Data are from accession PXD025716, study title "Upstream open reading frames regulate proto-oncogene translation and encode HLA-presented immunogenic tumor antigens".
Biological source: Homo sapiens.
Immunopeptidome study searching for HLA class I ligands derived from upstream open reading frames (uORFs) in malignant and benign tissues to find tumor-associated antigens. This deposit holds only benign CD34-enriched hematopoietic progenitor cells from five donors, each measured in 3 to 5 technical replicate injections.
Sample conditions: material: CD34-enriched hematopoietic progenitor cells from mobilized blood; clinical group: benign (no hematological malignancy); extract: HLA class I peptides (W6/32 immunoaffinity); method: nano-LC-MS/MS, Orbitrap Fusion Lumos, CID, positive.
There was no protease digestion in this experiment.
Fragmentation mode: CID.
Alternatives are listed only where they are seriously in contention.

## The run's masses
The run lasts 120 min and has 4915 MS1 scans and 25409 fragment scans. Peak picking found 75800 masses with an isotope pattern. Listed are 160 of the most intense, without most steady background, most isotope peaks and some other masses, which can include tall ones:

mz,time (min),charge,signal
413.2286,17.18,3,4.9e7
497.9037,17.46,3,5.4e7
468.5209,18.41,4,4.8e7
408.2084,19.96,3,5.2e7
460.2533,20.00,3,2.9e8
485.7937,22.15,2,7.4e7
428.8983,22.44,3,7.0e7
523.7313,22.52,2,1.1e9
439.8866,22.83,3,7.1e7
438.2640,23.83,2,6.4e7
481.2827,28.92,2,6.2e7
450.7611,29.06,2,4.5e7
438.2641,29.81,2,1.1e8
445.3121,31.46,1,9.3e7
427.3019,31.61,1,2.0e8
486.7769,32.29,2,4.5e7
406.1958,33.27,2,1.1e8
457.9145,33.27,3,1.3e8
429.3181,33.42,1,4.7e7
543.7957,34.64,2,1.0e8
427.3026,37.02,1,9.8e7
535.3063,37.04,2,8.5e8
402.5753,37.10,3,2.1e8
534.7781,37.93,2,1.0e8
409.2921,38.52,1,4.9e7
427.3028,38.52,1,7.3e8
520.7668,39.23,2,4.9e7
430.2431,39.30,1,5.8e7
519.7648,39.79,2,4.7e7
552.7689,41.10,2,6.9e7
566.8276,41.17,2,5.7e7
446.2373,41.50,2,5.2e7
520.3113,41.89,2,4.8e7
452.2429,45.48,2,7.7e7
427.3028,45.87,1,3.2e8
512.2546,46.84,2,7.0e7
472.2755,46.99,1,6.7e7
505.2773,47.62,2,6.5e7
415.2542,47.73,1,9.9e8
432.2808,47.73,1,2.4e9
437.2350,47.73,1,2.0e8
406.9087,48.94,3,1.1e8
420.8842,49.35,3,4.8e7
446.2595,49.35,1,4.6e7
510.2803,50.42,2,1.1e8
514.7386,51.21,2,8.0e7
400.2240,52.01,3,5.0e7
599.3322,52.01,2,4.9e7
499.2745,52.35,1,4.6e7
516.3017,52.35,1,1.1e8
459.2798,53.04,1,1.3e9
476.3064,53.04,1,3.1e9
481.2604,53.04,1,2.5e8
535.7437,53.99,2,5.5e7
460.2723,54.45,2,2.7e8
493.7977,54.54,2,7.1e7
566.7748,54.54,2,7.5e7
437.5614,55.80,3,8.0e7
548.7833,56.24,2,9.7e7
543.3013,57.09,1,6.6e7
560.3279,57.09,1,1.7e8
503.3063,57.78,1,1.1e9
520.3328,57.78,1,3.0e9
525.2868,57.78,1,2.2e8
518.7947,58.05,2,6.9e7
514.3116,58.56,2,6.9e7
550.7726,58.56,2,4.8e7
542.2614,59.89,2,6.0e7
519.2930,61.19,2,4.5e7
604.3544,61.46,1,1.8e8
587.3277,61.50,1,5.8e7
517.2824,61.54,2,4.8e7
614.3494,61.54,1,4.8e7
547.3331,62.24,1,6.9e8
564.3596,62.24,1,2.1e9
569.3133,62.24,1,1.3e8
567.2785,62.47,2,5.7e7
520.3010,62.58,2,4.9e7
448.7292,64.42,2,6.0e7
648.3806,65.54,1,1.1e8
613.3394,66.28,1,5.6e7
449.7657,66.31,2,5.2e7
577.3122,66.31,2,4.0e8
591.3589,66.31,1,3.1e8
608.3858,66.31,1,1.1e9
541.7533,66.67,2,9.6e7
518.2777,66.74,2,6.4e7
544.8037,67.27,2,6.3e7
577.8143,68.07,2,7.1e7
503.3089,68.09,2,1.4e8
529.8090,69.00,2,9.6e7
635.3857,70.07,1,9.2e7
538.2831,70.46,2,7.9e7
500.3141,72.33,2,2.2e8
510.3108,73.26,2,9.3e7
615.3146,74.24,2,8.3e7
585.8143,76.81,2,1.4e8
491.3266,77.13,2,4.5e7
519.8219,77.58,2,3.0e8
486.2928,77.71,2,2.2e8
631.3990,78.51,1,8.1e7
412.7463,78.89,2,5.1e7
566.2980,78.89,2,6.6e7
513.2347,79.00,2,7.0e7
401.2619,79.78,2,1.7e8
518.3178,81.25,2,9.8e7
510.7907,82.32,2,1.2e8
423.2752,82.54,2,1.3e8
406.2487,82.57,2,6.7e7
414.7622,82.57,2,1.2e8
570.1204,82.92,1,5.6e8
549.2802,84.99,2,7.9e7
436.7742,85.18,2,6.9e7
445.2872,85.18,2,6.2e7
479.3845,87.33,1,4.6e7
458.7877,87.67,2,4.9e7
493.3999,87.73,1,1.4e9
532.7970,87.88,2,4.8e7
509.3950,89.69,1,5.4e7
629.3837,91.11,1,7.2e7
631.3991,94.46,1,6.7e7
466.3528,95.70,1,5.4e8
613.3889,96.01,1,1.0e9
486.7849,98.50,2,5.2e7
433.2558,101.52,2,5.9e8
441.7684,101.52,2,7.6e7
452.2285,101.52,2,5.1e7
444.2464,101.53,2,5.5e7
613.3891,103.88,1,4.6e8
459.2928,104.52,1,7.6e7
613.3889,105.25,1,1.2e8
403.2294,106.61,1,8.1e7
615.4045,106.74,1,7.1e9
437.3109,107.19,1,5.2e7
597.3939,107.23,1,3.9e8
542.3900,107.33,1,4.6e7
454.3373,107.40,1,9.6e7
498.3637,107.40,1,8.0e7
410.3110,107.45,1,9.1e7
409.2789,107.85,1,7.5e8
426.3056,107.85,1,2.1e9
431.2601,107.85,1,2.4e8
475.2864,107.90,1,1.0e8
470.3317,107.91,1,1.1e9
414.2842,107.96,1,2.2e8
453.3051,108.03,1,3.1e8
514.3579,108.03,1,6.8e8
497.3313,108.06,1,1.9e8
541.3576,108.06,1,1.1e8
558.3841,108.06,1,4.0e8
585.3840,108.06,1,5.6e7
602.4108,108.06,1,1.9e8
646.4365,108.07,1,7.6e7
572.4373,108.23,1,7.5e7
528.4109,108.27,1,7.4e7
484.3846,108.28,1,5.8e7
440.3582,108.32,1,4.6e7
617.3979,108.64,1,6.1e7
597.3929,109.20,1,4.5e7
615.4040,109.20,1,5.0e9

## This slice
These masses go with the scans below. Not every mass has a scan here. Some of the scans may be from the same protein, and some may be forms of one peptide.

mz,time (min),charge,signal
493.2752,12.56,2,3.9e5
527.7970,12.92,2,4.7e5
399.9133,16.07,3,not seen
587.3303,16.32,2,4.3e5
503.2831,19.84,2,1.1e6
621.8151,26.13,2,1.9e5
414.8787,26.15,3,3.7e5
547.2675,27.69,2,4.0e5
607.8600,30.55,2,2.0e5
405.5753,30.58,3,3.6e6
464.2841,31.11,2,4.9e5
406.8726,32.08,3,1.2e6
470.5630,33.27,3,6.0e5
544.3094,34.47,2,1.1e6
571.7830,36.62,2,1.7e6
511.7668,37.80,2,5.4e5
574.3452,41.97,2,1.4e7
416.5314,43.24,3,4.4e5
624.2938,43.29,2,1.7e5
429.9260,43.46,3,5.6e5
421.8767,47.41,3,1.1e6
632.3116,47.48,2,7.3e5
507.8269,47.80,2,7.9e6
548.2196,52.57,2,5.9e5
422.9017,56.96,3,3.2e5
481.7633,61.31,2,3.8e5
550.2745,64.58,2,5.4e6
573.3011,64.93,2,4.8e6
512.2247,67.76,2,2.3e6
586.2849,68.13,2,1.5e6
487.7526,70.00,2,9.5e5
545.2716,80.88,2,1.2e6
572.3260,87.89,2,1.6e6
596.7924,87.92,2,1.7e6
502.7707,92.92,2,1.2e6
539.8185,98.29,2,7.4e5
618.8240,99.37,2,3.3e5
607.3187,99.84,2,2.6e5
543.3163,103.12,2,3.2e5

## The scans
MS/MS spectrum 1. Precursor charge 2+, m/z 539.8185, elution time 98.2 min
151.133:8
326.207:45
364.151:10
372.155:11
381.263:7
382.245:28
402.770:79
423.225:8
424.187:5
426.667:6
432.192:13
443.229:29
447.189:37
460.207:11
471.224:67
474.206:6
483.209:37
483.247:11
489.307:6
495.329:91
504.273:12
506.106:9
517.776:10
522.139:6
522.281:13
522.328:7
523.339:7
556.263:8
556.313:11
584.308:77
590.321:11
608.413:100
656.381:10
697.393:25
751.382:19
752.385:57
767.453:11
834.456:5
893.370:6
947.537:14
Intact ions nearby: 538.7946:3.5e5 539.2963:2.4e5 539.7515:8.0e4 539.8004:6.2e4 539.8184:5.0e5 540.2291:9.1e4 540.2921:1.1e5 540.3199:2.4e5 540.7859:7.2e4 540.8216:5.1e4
ID: (pyro)-QYPVIIHLI
Confidence: near certain, 99%
Source protein: Very long chain fatty acid elongase 1 (ELOVL1, Q9BW60)
Peak assignments:
- 382.245: y3
- 495.329: y4
- 608.413: y5
- 402.770: y7²⁺
- 372.155: b3
- 471.224: b4
- 584.308: b5
- 697.393: b6
- 834.456: b7
- 947.537: b8
- 443.229: a4
- 556.313: a5

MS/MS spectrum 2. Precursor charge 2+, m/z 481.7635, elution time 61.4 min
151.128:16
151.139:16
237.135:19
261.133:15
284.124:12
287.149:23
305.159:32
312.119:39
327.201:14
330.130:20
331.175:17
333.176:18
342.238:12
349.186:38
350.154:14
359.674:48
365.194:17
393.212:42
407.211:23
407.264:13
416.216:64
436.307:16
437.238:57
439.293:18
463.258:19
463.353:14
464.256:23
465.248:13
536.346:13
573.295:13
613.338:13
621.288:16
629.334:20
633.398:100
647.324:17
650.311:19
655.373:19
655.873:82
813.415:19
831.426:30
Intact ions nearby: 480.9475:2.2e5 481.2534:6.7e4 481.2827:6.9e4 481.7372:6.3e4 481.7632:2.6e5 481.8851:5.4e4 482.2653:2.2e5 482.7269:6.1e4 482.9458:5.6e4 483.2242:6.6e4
ID: EEAPPPPLL
Confidence: near certain, 99%
Source protein: mRNA-capping enzyme (RNGTT, O60942)
Peak assignments:
- 342.238: y3
- 439.293: y4
- 536.346: y5
- 633.398: y6
- 330.130: b3
- 621.288: b6
- 831.426: b8
- 312.119: b3-H2O
- 813.415: b8-H2O

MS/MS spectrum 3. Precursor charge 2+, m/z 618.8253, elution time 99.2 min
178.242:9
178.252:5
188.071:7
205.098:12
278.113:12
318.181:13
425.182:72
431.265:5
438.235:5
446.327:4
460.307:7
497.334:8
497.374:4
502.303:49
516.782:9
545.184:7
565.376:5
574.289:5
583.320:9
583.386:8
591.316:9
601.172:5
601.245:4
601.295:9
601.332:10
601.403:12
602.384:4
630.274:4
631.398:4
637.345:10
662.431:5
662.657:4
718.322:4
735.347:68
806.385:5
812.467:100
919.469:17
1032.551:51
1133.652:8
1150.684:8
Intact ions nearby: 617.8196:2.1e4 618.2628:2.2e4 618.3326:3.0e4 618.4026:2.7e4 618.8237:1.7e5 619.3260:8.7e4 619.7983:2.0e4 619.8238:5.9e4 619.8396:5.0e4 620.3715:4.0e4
ID: NYFPGGVALIW
Confidence: near certain, 99%
Source protein: Protein phosphatase Slingshot homolog 1 (SSH1, Q8WYL5)
Peak assignments:
- 205.098: y1
- 318.181: y2
- 431.265: y3
- 502.303: y4
- 812.467: y8
- 278.113: b2
- 425.182: b3
- 735.347: b7
- 806.385: b8
- 919.469: b9
- 1032.551: b10
- 718.322: b7-NH3

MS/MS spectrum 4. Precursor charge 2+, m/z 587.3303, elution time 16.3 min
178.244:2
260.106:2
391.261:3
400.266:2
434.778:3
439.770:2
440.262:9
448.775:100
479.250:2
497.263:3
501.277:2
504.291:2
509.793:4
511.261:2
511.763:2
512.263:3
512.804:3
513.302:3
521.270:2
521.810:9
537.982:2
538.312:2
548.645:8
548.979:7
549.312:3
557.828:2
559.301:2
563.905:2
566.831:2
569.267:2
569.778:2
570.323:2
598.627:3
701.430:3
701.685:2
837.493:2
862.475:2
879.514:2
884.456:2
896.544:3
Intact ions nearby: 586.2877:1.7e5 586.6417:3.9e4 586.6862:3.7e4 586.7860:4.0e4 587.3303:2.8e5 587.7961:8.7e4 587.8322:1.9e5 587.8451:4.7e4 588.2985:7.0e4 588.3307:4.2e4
ID: RRLKVQDQM
Confidence: very likely, 90%
Source protein: Nucleoporin p54 (NUP54, Q7Z3B4)
Peak assignments:
- 391.261: b6²⁺
- 896.544: b7
- 448.775: b7²⁺
- 512.804: b8²⁺
- 260.106: y2-H2O
- 879.514: b7-NH3
- 439.770: b7-H2O²⁺
- 440.262: b7-NH3²⁺
- 504.291: b8-NH3²⁺
- 513.302: b8²⁺ isotope

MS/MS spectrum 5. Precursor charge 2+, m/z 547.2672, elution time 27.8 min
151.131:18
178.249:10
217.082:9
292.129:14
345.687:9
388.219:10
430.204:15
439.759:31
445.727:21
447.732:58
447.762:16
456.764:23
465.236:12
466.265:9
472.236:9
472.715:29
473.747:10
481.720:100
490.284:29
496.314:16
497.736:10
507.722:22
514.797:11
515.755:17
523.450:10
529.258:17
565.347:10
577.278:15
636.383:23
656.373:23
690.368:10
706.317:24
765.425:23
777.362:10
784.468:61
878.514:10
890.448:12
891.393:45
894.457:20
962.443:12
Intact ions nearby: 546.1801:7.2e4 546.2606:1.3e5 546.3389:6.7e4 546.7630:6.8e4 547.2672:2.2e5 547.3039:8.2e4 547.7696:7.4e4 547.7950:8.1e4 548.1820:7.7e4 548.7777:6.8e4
ID: GRYEAEGQAL
Confidence: very likely, 90%
Source protein: Protein bicaudal D homolog 2 (BICD2, Q8TD16)
Peak assignments:
- 388.219: y4
- 577.278: b5
- 706.317: b6
- 891.393: b8
- 962.443: b9
- 481.720: b9²⁺
- 472.715: b9-H2O²⁺

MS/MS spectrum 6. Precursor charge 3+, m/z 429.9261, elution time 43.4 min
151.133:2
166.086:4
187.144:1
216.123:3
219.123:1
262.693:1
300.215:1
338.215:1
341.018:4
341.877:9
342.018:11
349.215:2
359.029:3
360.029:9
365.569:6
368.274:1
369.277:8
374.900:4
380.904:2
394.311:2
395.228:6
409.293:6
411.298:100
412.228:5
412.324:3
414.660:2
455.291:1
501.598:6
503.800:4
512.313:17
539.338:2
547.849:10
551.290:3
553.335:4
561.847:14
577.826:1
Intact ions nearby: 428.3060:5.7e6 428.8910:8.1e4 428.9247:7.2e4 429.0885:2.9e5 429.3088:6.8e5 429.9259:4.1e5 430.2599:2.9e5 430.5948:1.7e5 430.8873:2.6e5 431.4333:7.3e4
ID: RRIRDVINVF
Confidence: very likely, 90%
Source protein: Cyclin-L1 (CCNL1, Q9UK58) (or a close relative)
Peak assignments:
- 166.086: y1
- 349.215: b5²⁺
- 455.291: b7²⁺
- 512.313: b8²⁺
- 561.847: b9²⁺
- 503.800: b8-NH3²⁺
- 553.335: b9-NH3²⁺

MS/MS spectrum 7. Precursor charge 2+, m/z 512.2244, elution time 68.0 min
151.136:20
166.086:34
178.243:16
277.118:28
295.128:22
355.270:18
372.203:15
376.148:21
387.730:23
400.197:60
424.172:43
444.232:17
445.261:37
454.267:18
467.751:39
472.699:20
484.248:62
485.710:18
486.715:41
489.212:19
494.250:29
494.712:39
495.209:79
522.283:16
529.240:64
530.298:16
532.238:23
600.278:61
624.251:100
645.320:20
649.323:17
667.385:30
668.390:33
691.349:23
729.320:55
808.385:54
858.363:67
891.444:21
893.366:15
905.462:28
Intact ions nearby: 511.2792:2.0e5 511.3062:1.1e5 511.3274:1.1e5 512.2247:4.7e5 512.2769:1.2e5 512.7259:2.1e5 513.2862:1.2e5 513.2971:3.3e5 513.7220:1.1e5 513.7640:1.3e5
ID: GWGVEAEEF
Confidence: near certain, 99%
Source protein: ATPase GET3 (GET3, O43681)
Peak assignments:
- 166.086: y1
- 295.128: y2
- 424.172: y3
- 495.209: y4
- 624.251: y5
- 400.197: b4
- 529.240: b5
- 600.278: b6
- 729.320: b7
- 858.363: b8
- 277.118: y2-H2O
- 372.203: a4

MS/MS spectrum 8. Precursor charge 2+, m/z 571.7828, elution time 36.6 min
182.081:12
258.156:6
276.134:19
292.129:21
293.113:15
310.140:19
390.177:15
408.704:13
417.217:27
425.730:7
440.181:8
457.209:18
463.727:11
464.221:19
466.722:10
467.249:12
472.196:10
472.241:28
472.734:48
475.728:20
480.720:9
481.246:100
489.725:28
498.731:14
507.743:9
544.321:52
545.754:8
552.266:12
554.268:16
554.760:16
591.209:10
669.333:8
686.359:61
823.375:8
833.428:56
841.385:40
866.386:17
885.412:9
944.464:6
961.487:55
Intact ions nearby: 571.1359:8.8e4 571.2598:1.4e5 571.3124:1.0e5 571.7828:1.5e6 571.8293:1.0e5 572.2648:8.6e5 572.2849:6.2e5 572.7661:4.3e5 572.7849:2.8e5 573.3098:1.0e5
ID: TRTNVNFQY
Confidence: near certain, 99%
Source protein: Glycerol-3-phosphate acyltransferase 3 (GPAT3, Q53EU6)
Peak assignments:
- 182.081: y1
- 310.140: y2
- 457.209: y3
- 885.412: y7
- 258.156: b2
- 686.359: b6
- 833.428: b7
- 417.217: b7²⁺
- 961.487: b8
- 481.246: b8²⁺
- 292.129: y2-H2O
- 293.113: y2-NH3
- 440.181: y3-NH3
- 669.333: b6-NH3
- 408.704: b7-NH3²⁺
- 944.464: b8-NH3
- 472.241: b8-H2O²⁺
- 472.734: b8-NH3²⁺
- 276.134: int. FQ
- 390.177: int. NFQ

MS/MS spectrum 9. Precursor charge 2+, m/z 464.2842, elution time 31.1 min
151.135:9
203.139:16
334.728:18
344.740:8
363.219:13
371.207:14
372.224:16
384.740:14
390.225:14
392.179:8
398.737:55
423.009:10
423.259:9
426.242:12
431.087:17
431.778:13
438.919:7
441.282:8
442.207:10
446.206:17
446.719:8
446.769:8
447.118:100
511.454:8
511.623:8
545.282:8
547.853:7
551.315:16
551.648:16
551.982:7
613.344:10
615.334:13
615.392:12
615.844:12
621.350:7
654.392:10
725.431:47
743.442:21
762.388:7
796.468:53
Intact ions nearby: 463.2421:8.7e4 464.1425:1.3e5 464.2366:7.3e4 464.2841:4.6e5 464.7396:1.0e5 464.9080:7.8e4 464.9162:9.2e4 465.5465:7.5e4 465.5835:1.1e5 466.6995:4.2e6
ID: ALQKNVAAL
Confidence: near certain, 99%
Source protein: GRIP1-associated protein 1 (GRIPAP1, Q4V328)
Peak assignments:
- 203.139: y2
- 743.442: y7
- 372.224: y7²⁺
- 441.282: b4
- 654.392: b6
- 725.431: b7
- 363.219: b7²⁺
- 796.468: b8
- 398.737: b8²⁺
- 390.225: b8-NH3²⁺
- 371.207: int. QKN

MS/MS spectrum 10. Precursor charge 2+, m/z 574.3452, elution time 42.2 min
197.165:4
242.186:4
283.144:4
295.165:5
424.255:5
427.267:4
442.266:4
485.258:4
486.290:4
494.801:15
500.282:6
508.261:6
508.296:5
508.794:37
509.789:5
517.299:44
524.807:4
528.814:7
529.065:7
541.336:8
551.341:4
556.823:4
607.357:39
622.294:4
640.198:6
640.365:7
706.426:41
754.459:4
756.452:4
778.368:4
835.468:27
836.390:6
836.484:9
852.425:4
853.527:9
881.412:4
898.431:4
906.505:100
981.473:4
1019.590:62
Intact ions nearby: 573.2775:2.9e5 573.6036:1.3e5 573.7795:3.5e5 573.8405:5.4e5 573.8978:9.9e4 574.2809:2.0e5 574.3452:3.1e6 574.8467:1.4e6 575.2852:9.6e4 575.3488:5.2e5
ID: KLAEVGRVYL
Confidence: near certain, 99%
Source protein: Integrin alpha-IIb (ITGA2B, P08514)
Peak assignments:
- 295.165: y2
- 607.357: y5
- 706.426: y6
- 835.468: y7
- 906.505: y8
- 1019.590: y9
- 242.186: b2
- 442.266: b4
- 541.336: b5
- 754.459: b7
- 853.527: b8
- 427.267: b8²⁺
- 508.794: b9²⁺
- 424.255: b4-H2O
- 500.282: b9-NH3²⁺

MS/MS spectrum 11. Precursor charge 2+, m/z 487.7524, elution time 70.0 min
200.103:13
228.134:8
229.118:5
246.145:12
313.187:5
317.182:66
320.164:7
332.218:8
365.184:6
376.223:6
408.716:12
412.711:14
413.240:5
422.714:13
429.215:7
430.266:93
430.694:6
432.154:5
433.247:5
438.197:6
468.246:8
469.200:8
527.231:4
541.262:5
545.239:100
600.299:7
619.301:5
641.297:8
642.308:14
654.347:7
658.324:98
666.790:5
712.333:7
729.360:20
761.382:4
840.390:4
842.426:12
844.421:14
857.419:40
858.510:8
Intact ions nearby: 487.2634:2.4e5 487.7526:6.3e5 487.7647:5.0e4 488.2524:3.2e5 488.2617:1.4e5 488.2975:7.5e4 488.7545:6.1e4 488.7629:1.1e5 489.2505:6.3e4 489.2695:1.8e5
ID: AMNDILAQV
Confidence: near certain, 99%
Source protein: AP-1 complex subunit gamma-1 (AP1G1, O43747)
Peak assignments:
- 246.145: y2
- 317.182: y3
- 430.266: y4
- 432.154: b4
- 545.239: b5
- 658.324: b6
- 729.360: b7
- 857.419: b8
- 228.134: y2-H2O
- 229.118: y2-NH3
- 413.240: y4-NH3
- 527.231: b5-H2O
- 641.297: b6-NH3
- 712.333: b7-NH3
- 840.390: b8-NH3
- 200.103: int. AQ
- 313.187: int. LAQ
Likely co-fragmented peptide: TENPVIMGL [z=2] - y3 320.164, y4 433.247, b5 541.262, b6 654.347

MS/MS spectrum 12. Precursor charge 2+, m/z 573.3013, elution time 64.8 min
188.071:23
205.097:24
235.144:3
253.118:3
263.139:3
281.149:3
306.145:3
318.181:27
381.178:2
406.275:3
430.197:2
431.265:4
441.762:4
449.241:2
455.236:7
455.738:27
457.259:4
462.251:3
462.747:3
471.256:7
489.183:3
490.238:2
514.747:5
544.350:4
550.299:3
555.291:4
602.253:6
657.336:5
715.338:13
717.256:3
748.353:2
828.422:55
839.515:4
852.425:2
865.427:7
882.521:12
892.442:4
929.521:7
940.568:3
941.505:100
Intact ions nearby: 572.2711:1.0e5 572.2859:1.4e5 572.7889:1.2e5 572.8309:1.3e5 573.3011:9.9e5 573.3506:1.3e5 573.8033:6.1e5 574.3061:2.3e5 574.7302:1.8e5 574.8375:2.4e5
ID: SEDNRILLW
Confidence: near certain, 98%
Source protein: Methylosome protein WDR77 (WDR77, Q9BQA1)
Peak assignments:
- 205.097: y1
- 318.181: y2
- 431.265: y3
- 544.350: y4
- 929.521: y7
- 602.253: b5
- 715.338: b6
- 828.422: b7
- 941.505: b8
- 471.256: b8²⁺
- 462.251: b8-H2O²⁺
- 462.747: b8-NH3²⁺

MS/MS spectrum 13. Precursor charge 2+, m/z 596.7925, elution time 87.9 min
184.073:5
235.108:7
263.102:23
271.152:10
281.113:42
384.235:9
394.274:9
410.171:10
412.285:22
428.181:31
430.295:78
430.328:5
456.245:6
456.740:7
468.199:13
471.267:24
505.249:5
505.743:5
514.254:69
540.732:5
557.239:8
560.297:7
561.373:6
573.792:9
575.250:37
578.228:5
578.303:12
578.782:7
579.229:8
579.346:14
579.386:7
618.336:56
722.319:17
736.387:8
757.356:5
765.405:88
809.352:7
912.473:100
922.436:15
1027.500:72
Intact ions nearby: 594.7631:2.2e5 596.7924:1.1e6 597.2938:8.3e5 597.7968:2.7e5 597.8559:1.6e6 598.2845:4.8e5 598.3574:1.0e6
ID: NRLSFFFDF
Confidence: near certain, 99%
Source protein: Fatty acid synthase (FASN, P49327)
Peak assignments:
- 281.113: y2
- 428.181: y3
- 575.250: y4
- 722.319: y5
- 809.352: y6
- 922.436: y7
- 271.152: b2
- 384.235: b3
- 471.267: b4
- 618.336: b5
- 765.405: b6
- 912.473: b7
- 456.740: b7²⁺
- 1027.500: b8
- 514.254: b8²⁺
- 263.102: y2-H2O
- 410.171: y3-H2O
- 557.239: y4-H2O
- 505.249: b8-H2O²⁺
- 505.743: b8-NH3²⁺
- 235.108: int. SF

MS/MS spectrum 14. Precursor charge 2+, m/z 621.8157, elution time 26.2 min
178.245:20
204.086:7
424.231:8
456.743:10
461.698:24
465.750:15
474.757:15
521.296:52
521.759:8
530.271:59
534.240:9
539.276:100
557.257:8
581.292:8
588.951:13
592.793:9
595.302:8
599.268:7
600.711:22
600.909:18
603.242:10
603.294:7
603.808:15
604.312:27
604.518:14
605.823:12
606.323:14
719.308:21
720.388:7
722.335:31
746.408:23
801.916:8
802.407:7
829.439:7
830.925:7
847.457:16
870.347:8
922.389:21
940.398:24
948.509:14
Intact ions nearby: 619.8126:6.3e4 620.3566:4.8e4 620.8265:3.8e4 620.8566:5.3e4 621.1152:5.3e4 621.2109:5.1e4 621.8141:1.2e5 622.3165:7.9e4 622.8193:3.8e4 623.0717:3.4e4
ID: HRINPQTTEF
Confidence: near certain, 99%
Source protein: Lariat debranching enzyme (DBR1, Q9UK59)
Peak assignments:
- 722.335: y6
- 521.296: b4
- 746.408: b6
- 847.457: b7
- 424.231: b7²⁺
- 948.509: b8
- 474.757: b8²⁺
- 539.276: b9²⁺
- 829.439: b7-H2O
- 465.750: b8-H2O²⁺
- 530.271: b9-H2O²⁺
- 557.257: int. PQTTE

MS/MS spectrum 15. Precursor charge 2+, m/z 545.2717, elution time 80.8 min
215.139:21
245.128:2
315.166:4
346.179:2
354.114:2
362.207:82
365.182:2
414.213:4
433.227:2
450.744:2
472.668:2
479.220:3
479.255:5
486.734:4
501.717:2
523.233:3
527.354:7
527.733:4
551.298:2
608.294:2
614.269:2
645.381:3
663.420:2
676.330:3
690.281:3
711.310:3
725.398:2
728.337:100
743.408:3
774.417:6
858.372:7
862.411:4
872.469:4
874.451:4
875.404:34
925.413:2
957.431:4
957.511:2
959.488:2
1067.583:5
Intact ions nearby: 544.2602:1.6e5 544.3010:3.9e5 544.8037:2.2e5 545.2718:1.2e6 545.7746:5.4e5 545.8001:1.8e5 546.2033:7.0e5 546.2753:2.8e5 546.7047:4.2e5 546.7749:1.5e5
ID: NIWQGEFPV
Confidence: near certain, 99%
Source protein: Formylglycine-generating enzyme (SUMF1, Q8NBK3)
Peak assignments:
- 215.139: y2
- 362.207: y3
- 676.330: y6
- 862.411: y7
- 414.213: b3
- 728.337: b6
- 875.404: b7
- 711.310: b6-NH3
- 858.372: b7-NH3
- 245.128: int. FP

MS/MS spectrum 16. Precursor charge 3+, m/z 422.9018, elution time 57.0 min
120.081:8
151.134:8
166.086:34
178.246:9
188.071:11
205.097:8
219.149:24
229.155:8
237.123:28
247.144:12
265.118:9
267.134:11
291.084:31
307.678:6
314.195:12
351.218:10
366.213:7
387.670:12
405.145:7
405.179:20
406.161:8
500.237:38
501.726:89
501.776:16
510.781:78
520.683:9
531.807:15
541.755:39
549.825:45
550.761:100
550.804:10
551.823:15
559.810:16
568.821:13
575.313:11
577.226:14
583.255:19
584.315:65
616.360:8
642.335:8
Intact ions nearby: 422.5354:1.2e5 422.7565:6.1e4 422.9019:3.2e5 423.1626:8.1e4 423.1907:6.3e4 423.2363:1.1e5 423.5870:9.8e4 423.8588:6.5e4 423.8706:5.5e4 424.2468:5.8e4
ID: VFMKSVKLEW
Confidence: very likely, 90%
Source protein: Pre-mRNA-processing factor 6 (PRPF6, O94906)
Peak assignments:
- 205.097: y1
- 575.313: y4
- 510.781: y8²⁺
- 584.315: y9²⁺
- 247.144: b2
- 531.807: b9²⁺
- 501.776: y8-H2O²⁺
- 219.149: a2
- 120.081: imm. F

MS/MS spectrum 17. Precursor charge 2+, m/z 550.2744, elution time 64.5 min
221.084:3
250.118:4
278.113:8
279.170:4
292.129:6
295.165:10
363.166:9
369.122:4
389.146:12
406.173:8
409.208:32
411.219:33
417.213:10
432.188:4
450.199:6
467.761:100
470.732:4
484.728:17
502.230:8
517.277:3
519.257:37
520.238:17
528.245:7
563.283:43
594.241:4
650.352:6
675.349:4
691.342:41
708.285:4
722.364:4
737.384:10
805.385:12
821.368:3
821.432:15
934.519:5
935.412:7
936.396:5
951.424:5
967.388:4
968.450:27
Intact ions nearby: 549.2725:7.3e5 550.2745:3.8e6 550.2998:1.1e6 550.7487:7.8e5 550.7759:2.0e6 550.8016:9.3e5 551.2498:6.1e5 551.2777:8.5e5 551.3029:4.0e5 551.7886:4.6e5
ID: AYQSIQNYL
Confidence: near certain, 99%
Source protein: ER degradation-enhancing alpha-mannosidase-like protein 1 (EDEM1, Q92611)
Peak assignments:
- 295.165: y2
- 409.208: y3
- 650.352: y5
- 737.384: y6
- 363.166: b3
- 450.199: b4
- 563.283: b5
- 691.342: b6
- 805.385: b7
- 968.450: b8
- 519.257: y4-H2O
- 520.238: y4-NH3
- 432.188: b4-H2O
- 951.424: b8-NH3
- 250.118: int. NY-CO
- 278.113: int. NY
- 292.129: int. YQ
- 406.173: int. QNY

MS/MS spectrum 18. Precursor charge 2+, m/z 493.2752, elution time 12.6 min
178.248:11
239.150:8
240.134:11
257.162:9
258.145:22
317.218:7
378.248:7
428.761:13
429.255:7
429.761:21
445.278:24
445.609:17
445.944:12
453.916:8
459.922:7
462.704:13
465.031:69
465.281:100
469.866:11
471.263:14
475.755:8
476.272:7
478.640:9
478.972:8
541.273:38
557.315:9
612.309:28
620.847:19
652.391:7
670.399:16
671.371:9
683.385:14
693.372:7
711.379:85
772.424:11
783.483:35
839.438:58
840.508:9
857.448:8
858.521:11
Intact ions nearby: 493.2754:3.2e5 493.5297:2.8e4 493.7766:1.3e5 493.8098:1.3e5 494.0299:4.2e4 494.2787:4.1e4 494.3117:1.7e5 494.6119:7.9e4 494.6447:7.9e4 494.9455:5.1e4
ID: GRTPEAVQK
Confidence: near certain, 99%
Source protein: Fatty acid synthase (FASN, P49327)
Peak assignments:
- 445.278: y4
- 671.371: y6
- 772.424: y7
- 541.273: b5
- 612.309: b6
- 711.379: b7
- 839.438: b8
- 257.162: y2-H2O
- 258.145: y2-NH3
- 693.372: b7-H2O
- 683.385: a7
Likely co-fragmented peptide: TRNGKIIGK [z=2] - y3 317.218, b5 557.315, b6 670.399, b7 783.483, b8 840.508

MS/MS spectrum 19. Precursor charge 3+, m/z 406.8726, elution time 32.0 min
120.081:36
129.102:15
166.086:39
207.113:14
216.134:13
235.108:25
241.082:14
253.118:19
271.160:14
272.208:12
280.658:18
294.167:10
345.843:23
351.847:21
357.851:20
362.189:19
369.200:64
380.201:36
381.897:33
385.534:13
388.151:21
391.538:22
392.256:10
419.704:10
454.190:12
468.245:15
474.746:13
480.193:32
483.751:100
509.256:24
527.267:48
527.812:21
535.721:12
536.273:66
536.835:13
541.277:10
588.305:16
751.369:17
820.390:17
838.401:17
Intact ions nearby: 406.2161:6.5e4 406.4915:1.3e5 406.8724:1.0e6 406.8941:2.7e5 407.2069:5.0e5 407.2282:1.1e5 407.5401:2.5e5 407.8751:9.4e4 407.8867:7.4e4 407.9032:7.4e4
ID: HRFFYSKSF
Confidence: near certain, 99%
Source protein: Cyclin-L1 (CCNL1, Q9UK58)
Peak assignments:
- 166.086: y1
- 253.118: y2
- 468.245: y4
- 541.277: y8²⁺
- 294.167: b2
- 588.305: b4
- 751.369: b5
- 838.401: b6
- 419.704: b6²⁺
- 483.751: b7²⁺
- 527.267: b8²⁺
- 235.108: y2-H2O
- 820.390: b6-H2O
- 474.746: b7-H2O²⁺
- 216.134: int. SK
- 120.081: imm. F

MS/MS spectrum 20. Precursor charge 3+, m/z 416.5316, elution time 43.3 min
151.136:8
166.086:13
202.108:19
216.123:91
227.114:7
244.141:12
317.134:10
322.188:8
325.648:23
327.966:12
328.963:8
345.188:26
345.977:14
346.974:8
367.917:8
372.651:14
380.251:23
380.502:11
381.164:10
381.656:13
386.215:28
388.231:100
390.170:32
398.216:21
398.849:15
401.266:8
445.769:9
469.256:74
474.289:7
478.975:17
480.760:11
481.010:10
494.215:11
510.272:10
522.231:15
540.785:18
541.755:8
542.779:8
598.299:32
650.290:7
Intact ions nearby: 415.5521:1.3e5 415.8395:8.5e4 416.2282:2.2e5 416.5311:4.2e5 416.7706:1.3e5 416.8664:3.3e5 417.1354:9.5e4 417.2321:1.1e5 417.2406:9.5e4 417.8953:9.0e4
ID: SRYDQEFRF
Confidence: near certain, 99%
Source protein: B box and SPRY domain-containing protein (BSPRY, Q5W0U4)
Peak assignments:
- 166.086: y1
- 322.188: y2
- 469.256: y3
- 598.299: y4
- 244.141: b2
- 522.231: b4
- 650.290: b5
- 325.648: b5²⁺
- 390.170: b6²⁺
- 541.755: b8²⁺
- 494.215: y7-NH3²⁺
- 227.114: b2-NH3
- 317.134: b5-NH3²⁺
- 381.164: b6-H2O²⁺
- 381.656: b6-NH3²⁺

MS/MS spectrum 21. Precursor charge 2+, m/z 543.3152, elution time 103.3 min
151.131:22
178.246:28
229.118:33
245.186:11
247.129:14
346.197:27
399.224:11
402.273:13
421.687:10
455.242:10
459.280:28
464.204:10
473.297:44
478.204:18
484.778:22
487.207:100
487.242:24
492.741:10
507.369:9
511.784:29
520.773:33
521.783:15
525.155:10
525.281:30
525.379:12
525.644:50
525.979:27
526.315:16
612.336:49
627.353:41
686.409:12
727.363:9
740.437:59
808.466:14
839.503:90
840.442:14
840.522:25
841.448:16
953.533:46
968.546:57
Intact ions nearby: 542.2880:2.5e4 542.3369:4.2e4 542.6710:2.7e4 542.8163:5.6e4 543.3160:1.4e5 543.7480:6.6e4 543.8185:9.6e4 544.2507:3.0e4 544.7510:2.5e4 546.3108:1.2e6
ID: ILVDWLVEV
Confidence: near certain, 99%
Source protein: Cyclin-A2 (CCNA2, P20248) (or a close relative)
Peak assignments:
- 247.129: y2
- 346.197: y3
- 459.280: y4
- 627.353: b5
- 740.437: b6
- 839.503: b7
- 968.546: b8
- 229.118: y2-H2O
- 841.448: y7-H2O

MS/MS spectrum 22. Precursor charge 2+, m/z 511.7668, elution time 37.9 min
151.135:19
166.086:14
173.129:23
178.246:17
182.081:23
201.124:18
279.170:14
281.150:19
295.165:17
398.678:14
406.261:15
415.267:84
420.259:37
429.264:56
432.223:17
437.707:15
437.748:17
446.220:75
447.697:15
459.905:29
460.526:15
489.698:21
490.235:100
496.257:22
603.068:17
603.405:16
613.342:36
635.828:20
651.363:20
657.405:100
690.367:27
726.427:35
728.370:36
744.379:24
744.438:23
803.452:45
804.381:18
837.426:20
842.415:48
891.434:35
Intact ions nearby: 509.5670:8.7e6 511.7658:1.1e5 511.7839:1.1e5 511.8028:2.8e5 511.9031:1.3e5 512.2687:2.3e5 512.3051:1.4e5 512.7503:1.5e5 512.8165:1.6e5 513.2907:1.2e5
ID: GRTGQIDYL
Confidence: very likely, 90%
Source protein: Apoptotic protease-activating factor 1 (APAF1, O14727)
Peak assignments:
- 295.165: y2
- 613.342: b6
- 728.370: b7
- 891.434: b8
- 446.220: b8²⁺
- 437.707: b8-NH3²⁺

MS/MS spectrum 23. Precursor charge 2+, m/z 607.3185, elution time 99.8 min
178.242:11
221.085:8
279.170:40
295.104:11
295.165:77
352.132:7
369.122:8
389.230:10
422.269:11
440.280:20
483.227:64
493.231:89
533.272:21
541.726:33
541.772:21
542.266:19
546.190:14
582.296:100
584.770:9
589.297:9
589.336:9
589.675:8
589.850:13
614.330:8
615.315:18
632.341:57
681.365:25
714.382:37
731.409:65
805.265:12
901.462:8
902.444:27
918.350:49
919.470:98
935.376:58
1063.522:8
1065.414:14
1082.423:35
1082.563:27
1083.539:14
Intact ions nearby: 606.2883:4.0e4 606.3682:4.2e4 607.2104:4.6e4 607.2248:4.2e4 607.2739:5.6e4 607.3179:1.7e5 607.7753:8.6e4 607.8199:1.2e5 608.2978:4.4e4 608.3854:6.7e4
ID: FTLGNVVGMYL
Confidence: very likely, 90%
Source protein: Short transmembrane mitochondrial protein 1 (STMP1, E0CX11)
Peak assignments:
- 295.165: y2
- 483.227: y4
- 582.296: y5
- 681.365: y6
- 533.272: b5
- 632.341: b6
- 731.409: b7
- 919.470: b9
- 614.330: b6-H2O
- 615.315: b6-NH3
- 714.382: b7-NH3
- 901.462: b9-H2O
- 902.444: b9-NH3
- 352.132: int. GMY

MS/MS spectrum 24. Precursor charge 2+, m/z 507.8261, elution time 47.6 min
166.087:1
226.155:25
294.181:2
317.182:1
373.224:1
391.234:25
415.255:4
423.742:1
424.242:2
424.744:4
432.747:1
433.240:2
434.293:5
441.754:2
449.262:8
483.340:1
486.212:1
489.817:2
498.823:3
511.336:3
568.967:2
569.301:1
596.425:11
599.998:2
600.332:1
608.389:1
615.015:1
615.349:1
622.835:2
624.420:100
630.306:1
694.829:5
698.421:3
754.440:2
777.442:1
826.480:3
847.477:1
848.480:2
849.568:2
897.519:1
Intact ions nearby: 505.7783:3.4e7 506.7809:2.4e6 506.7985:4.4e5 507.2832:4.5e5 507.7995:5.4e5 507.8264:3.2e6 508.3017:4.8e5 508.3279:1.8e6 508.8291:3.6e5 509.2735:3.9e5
ID: IRAGLIPKF
Confidence: near certain, 99%
Source protein: Importin subunit alpha-1 (KPNA2, P52292)
Peak assignments:
- 166.087: y1
- 294.181: y2
- 391.234: y3
- 511.336: b5
- 624.420: b6
- 849.568: b8
- 373.224: y3-H2O
- 483.340: a5
- 596.425: a6
- 498.823: prec-H2O²⁺
- 226.155: int. PK

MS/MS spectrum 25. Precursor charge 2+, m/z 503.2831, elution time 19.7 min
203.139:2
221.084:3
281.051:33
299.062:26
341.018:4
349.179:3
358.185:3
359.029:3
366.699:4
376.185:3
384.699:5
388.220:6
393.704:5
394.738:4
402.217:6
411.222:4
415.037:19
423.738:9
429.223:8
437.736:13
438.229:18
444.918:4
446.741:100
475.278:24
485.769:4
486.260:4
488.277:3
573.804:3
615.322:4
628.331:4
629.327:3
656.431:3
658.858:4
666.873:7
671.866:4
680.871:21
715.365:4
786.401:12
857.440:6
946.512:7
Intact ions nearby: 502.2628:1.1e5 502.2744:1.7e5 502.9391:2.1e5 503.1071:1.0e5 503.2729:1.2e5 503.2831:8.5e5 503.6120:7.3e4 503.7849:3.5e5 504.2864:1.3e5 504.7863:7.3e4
ID: RRFGQSAAL
Confidence: very likely, 85%
Source protein: Zinc finger protein 316 (ZNF316, A6NFI3)
Peak assignments:
- 203.139: y2
- 366.699: b6²⁺
- 402.217: b7²⁺
- 437.736: b8²⁺
- 628.331: b5-NH3
- 715.365: b6-NH3
- 358.185: b6-NH3²⁺
- 786.401: b7-NH3
- 393.704: b7-NH3²⁺
- 857.440: b8-NH3
- 429.223: b8-NH3²⁺

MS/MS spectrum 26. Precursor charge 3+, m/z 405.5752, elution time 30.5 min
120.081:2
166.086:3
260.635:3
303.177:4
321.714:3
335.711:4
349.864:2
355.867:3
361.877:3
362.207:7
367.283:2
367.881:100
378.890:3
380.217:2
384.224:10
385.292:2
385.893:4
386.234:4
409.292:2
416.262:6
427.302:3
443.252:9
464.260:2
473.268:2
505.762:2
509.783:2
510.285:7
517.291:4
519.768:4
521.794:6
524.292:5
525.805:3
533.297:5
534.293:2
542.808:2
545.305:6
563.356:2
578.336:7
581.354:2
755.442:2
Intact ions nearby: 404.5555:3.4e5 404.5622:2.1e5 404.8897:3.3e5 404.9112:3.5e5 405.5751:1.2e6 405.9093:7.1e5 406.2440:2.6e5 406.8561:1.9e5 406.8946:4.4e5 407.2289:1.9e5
ID: RRFPLEQRL
Confidence: very likely, 90%
Source protein: Mitochondrial disaggregase (CLPB, Q9H078)
Peak assignments:
- 416.262: y3
- 545.305: y4
- 755.442: y6
- 335.711: b5²⁺
- 464.260: b7²⁺
- 443.252: b3-NH3
- 120.081: imm. F

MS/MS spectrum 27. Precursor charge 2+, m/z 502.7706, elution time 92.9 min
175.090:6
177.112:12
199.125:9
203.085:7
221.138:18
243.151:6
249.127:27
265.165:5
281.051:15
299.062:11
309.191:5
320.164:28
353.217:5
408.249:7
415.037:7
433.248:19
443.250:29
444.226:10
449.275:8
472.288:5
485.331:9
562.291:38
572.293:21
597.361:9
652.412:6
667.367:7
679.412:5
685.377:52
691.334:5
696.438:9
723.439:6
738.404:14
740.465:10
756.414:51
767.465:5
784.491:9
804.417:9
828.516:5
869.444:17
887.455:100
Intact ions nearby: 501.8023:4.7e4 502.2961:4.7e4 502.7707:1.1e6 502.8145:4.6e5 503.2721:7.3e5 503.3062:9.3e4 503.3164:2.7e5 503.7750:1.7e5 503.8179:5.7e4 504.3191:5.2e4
ID: SILEELAMV
Confidence: near certain, 99%
Source protein: RAS guanyl-releasing protein 2 (RASGRP2, Q7LDG7)
Peak assignments:
- 249.127: y2
- 320.164: y3
- 433.248: y4
- 562.291: y5
- 691.334: y6
- 804.417: y7
- 443.250: b4
- 572.293: b5
- 685.377: b6
- 756.414: b7
- 887.455: b8
- 667.367: b6-H2O
- 738.404: b7-H2O
- 869.444: b8-H2O
- 175.090: int. AM-CO
- 203.085: int. AM

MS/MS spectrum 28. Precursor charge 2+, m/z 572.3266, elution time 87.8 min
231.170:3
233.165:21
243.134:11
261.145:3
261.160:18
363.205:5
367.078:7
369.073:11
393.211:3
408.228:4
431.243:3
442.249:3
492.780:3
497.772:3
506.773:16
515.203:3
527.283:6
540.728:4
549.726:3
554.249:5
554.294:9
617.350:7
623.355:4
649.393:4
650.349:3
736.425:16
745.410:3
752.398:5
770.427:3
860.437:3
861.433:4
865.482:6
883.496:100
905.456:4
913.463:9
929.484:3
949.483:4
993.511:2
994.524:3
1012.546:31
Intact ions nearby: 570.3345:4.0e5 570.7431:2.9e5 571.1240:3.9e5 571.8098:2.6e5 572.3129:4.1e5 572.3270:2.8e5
ID: FLFSKFIEL
Confidence: near certain, 99%
Source protein: Very long chain fatty acid elongase 1 (ELOVL1, Q9BW60)
Peak assignments:
- 261.145: y2
- 649.393: y5
- 736.425: y6
- 261.160: b2
- 408.228: b3
- 623.355: b5
- 770.427: b6
- 883.496: b7
- 1012.546: b8
- 506.773: b8²⁺
- 243.134: y2-H2O
- 994.524: b8-H2O
- 497.772: b8-H2O²⁺
- 233.165: a2
- 363.205: int. FSK

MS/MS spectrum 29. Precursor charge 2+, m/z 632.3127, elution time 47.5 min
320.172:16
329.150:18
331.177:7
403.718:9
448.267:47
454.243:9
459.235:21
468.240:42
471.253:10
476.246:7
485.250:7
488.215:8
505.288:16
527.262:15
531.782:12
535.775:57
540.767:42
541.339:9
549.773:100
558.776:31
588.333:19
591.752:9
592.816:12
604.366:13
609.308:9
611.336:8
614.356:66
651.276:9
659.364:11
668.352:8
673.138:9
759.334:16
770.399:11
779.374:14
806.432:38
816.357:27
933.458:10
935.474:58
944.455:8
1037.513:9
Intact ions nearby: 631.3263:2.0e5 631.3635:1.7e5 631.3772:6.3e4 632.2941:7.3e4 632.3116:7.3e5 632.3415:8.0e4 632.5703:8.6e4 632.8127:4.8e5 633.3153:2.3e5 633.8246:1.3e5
ID: RYKGPGFEYF
Confidence: near certain, 99%
Source protein: Pseudouridylate synthase RPUSD2 (RPUSD2, Q8IZ73)
Peak assignments:
- 329.150: y2
- 759.334: y6
- 816.357: y7
- 944.455: y8
- 320.172: b2
- 448.267: b3
- 505.288: b4
- 659.364: b6
- 806.432: b7
- 403.718: b7²⁺
- 935.474: b8
- 468.240: b8²⁺
- 549.773: b9²⁺
- 459.235: b8-H2O²⁺
- 540.767: b9-H2O²⁺

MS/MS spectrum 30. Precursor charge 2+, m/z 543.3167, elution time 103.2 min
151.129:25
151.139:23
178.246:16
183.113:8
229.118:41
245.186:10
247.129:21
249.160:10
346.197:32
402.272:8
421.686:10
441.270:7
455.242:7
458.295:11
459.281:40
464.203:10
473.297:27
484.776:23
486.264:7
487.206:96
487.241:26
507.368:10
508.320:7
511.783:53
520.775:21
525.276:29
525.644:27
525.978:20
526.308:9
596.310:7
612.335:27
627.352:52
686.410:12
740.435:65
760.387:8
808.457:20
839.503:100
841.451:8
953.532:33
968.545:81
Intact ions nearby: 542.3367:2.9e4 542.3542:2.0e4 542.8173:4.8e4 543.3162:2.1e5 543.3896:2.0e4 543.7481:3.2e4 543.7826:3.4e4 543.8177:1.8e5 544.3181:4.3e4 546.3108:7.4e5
The same precursor as scan 21 and at about the same time. Shared peaks include scan 21's b5, b6, b7, b8, y2, y3 and y4.
ID: ILVDWLVEV
Confidence: near certain, 99%
Source protein: Cyclin-A2 (CCNA2, P20248) (or a close relative)
Peak assignments:
- 247.129: y2
- 346.197: y3
- 459.281: y4
- 760.387: y6
- 441.270: b4
- 627.352: b5
- 740.435: b6
- 839.503: b7
- 968.545: b8
- 229.118: y2-H2O
- 841.451: y7-H2O

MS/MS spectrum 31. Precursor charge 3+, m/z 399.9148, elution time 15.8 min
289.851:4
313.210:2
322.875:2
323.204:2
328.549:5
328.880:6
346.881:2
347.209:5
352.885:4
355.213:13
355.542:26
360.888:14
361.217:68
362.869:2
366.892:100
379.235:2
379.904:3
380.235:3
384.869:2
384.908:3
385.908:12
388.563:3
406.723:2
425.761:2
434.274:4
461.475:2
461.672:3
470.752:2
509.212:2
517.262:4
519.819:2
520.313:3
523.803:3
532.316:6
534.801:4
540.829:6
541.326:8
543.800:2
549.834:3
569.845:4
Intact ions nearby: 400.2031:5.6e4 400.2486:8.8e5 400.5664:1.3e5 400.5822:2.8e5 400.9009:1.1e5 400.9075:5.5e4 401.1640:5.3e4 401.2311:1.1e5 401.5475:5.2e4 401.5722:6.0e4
ID: RRRRIEVNV
Confidence: very likely, 90%
Source protein: Importin subunit alpha-1 (KPNA2, P52292)
Peak assignments:
- 313.210: b2
- 434.274: b6²⁺
- 540.829: b8²⁺
- 425.761: b6-NH3²⁺
- 532.316: b8-NH3²⁺

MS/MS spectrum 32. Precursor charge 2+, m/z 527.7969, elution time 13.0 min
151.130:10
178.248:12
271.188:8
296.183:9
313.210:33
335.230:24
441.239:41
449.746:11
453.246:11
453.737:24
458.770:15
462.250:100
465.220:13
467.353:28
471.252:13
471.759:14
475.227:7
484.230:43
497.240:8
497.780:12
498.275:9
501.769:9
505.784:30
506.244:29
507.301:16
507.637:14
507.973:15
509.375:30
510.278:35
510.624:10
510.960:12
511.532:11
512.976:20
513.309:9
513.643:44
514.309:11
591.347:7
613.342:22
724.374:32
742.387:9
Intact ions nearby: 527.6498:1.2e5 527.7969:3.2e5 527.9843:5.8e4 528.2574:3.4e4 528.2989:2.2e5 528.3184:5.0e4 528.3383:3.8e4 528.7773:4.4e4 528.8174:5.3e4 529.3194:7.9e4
ID: RREPGGNRL
Confidence: near certain, 99%
Source protein: Fatty acid synthase (FASN, P49327)
Peak assignments:
- 613.342: y6
- 742.387: y7
- 449.746: y8²⁺
- 313.210: b2
- 462.250: b8²⁺
- 724.374: y7-H2O
- 296.183: b2-NH3
- 453.246: b8-H2O²⁺
- 453.737: b8-NH3²⁺

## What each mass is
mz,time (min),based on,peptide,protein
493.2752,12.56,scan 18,GRTPEAVQK,FASN
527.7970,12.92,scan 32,RREPGGNRL,FASN
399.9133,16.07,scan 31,RRRRIEVNV,KPNA2
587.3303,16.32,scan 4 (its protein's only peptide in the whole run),RRLKVQDQM,NUP54 (rests on one peptide)
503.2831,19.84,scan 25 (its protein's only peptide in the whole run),RRFGQSAAL,ZNF316 (rests on one peptide)
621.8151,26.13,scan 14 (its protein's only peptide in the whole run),HRINPQTTEF,DBR1 (rests on one peptide)
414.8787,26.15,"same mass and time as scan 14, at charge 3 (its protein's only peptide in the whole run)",HRINPQTTEF,DBR1 (rests on one peptide)
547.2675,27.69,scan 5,GRYEAEGQAL,BICD2
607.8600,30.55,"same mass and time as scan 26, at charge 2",RRFPLEQRL,CLPB
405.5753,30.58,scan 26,RRFPLEQRL,CLPB
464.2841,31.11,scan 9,ALQKNVAAL,GRIPAP1
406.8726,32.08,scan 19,HRFFYSKSF,CCNL1
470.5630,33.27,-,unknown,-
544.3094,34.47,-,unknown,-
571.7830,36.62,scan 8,TRTNVNFQY,GPAT3
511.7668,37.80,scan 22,GRTGQIDYL,APAF1
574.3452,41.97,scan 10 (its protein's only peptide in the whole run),KLAEVGRVYL,ITGA2B (rests on one peptide)
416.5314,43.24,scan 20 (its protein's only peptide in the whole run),SRYDQEFRF,BSPRY (rests on one peptide)
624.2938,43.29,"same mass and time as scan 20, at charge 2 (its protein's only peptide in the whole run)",SRYDQEFRF,BSPRY (rests on one peptide)
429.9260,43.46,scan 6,RRIRDVINVF,CCNL1 (or a close relative)
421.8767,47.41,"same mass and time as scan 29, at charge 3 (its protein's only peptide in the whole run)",RYKGPGFEYF,RPUSD2 (rests on one peptide)
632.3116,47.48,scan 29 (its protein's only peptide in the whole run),RYKGPGFEYF,RPUSD2 (rests on one peptide)
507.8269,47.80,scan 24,IRAGLIPKF,KPNA2
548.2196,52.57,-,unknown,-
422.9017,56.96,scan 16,VFMKSVKLEW,PRPF6
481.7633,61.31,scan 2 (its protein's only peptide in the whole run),EEAPPPPLL,RNGTT (rests on one peptide)
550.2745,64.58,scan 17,AYQSIQNYL,EDEM1
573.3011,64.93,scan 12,SEDNRILLW,WDR77
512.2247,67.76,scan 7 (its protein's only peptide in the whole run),GWGVEAEEF,GET3 (rests on one peptide)
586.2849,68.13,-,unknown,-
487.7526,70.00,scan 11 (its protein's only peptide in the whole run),AMNDILAQV,AP1G1 (rests on one peptide)
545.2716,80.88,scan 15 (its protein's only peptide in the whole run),NIWQGEFPV,SUMF1 (rests on one peptide)
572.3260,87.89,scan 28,FLFSKFIEL,ELOVL1
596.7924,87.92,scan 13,NRLSFFFDF,FASN
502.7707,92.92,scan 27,SILEELAMV,RASGRP2
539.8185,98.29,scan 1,(pyro)-QYPVIIHLI,ELOVL1
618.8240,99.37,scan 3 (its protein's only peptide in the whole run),NYFPGGVALIW,SSH1 (rests on one peptide)
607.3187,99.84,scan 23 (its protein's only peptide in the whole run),FTLGNVVGMYL,STMP1 (rests on one peptide)
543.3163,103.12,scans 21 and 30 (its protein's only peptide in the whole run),ILVDWLVEV,CCNA2 (or a close relative) (rests on one peptide)

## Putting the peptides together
- Scans 1 and 28: 2 peptides of Very long chain fatty acid elongase 1 (ELOVL1, Q9BW60). These scans cover residues 114-122 and 228-236 of its 279 residues.
- Scans 6 and 19: 2 peptides of Cyclin-L1 (CCNL1, Q9UK58). These scans cover residues 112-120 and 144-153 of its 526 residues. 1 of the peptides could also come from a close relative.
- Scans 13, 18 and 32: 3 peptides of Fatty acid synthase (FASN, P49327). These scans cover residues 142-150, 428-436 and 1461-1469 of its 2511 residues.
- Scans 24 and 31: 2 peptides of Importin subunit alpha-1 (KPNA2, P52292). These scans cover residues 28-36 and 116-124 of its 529 residues.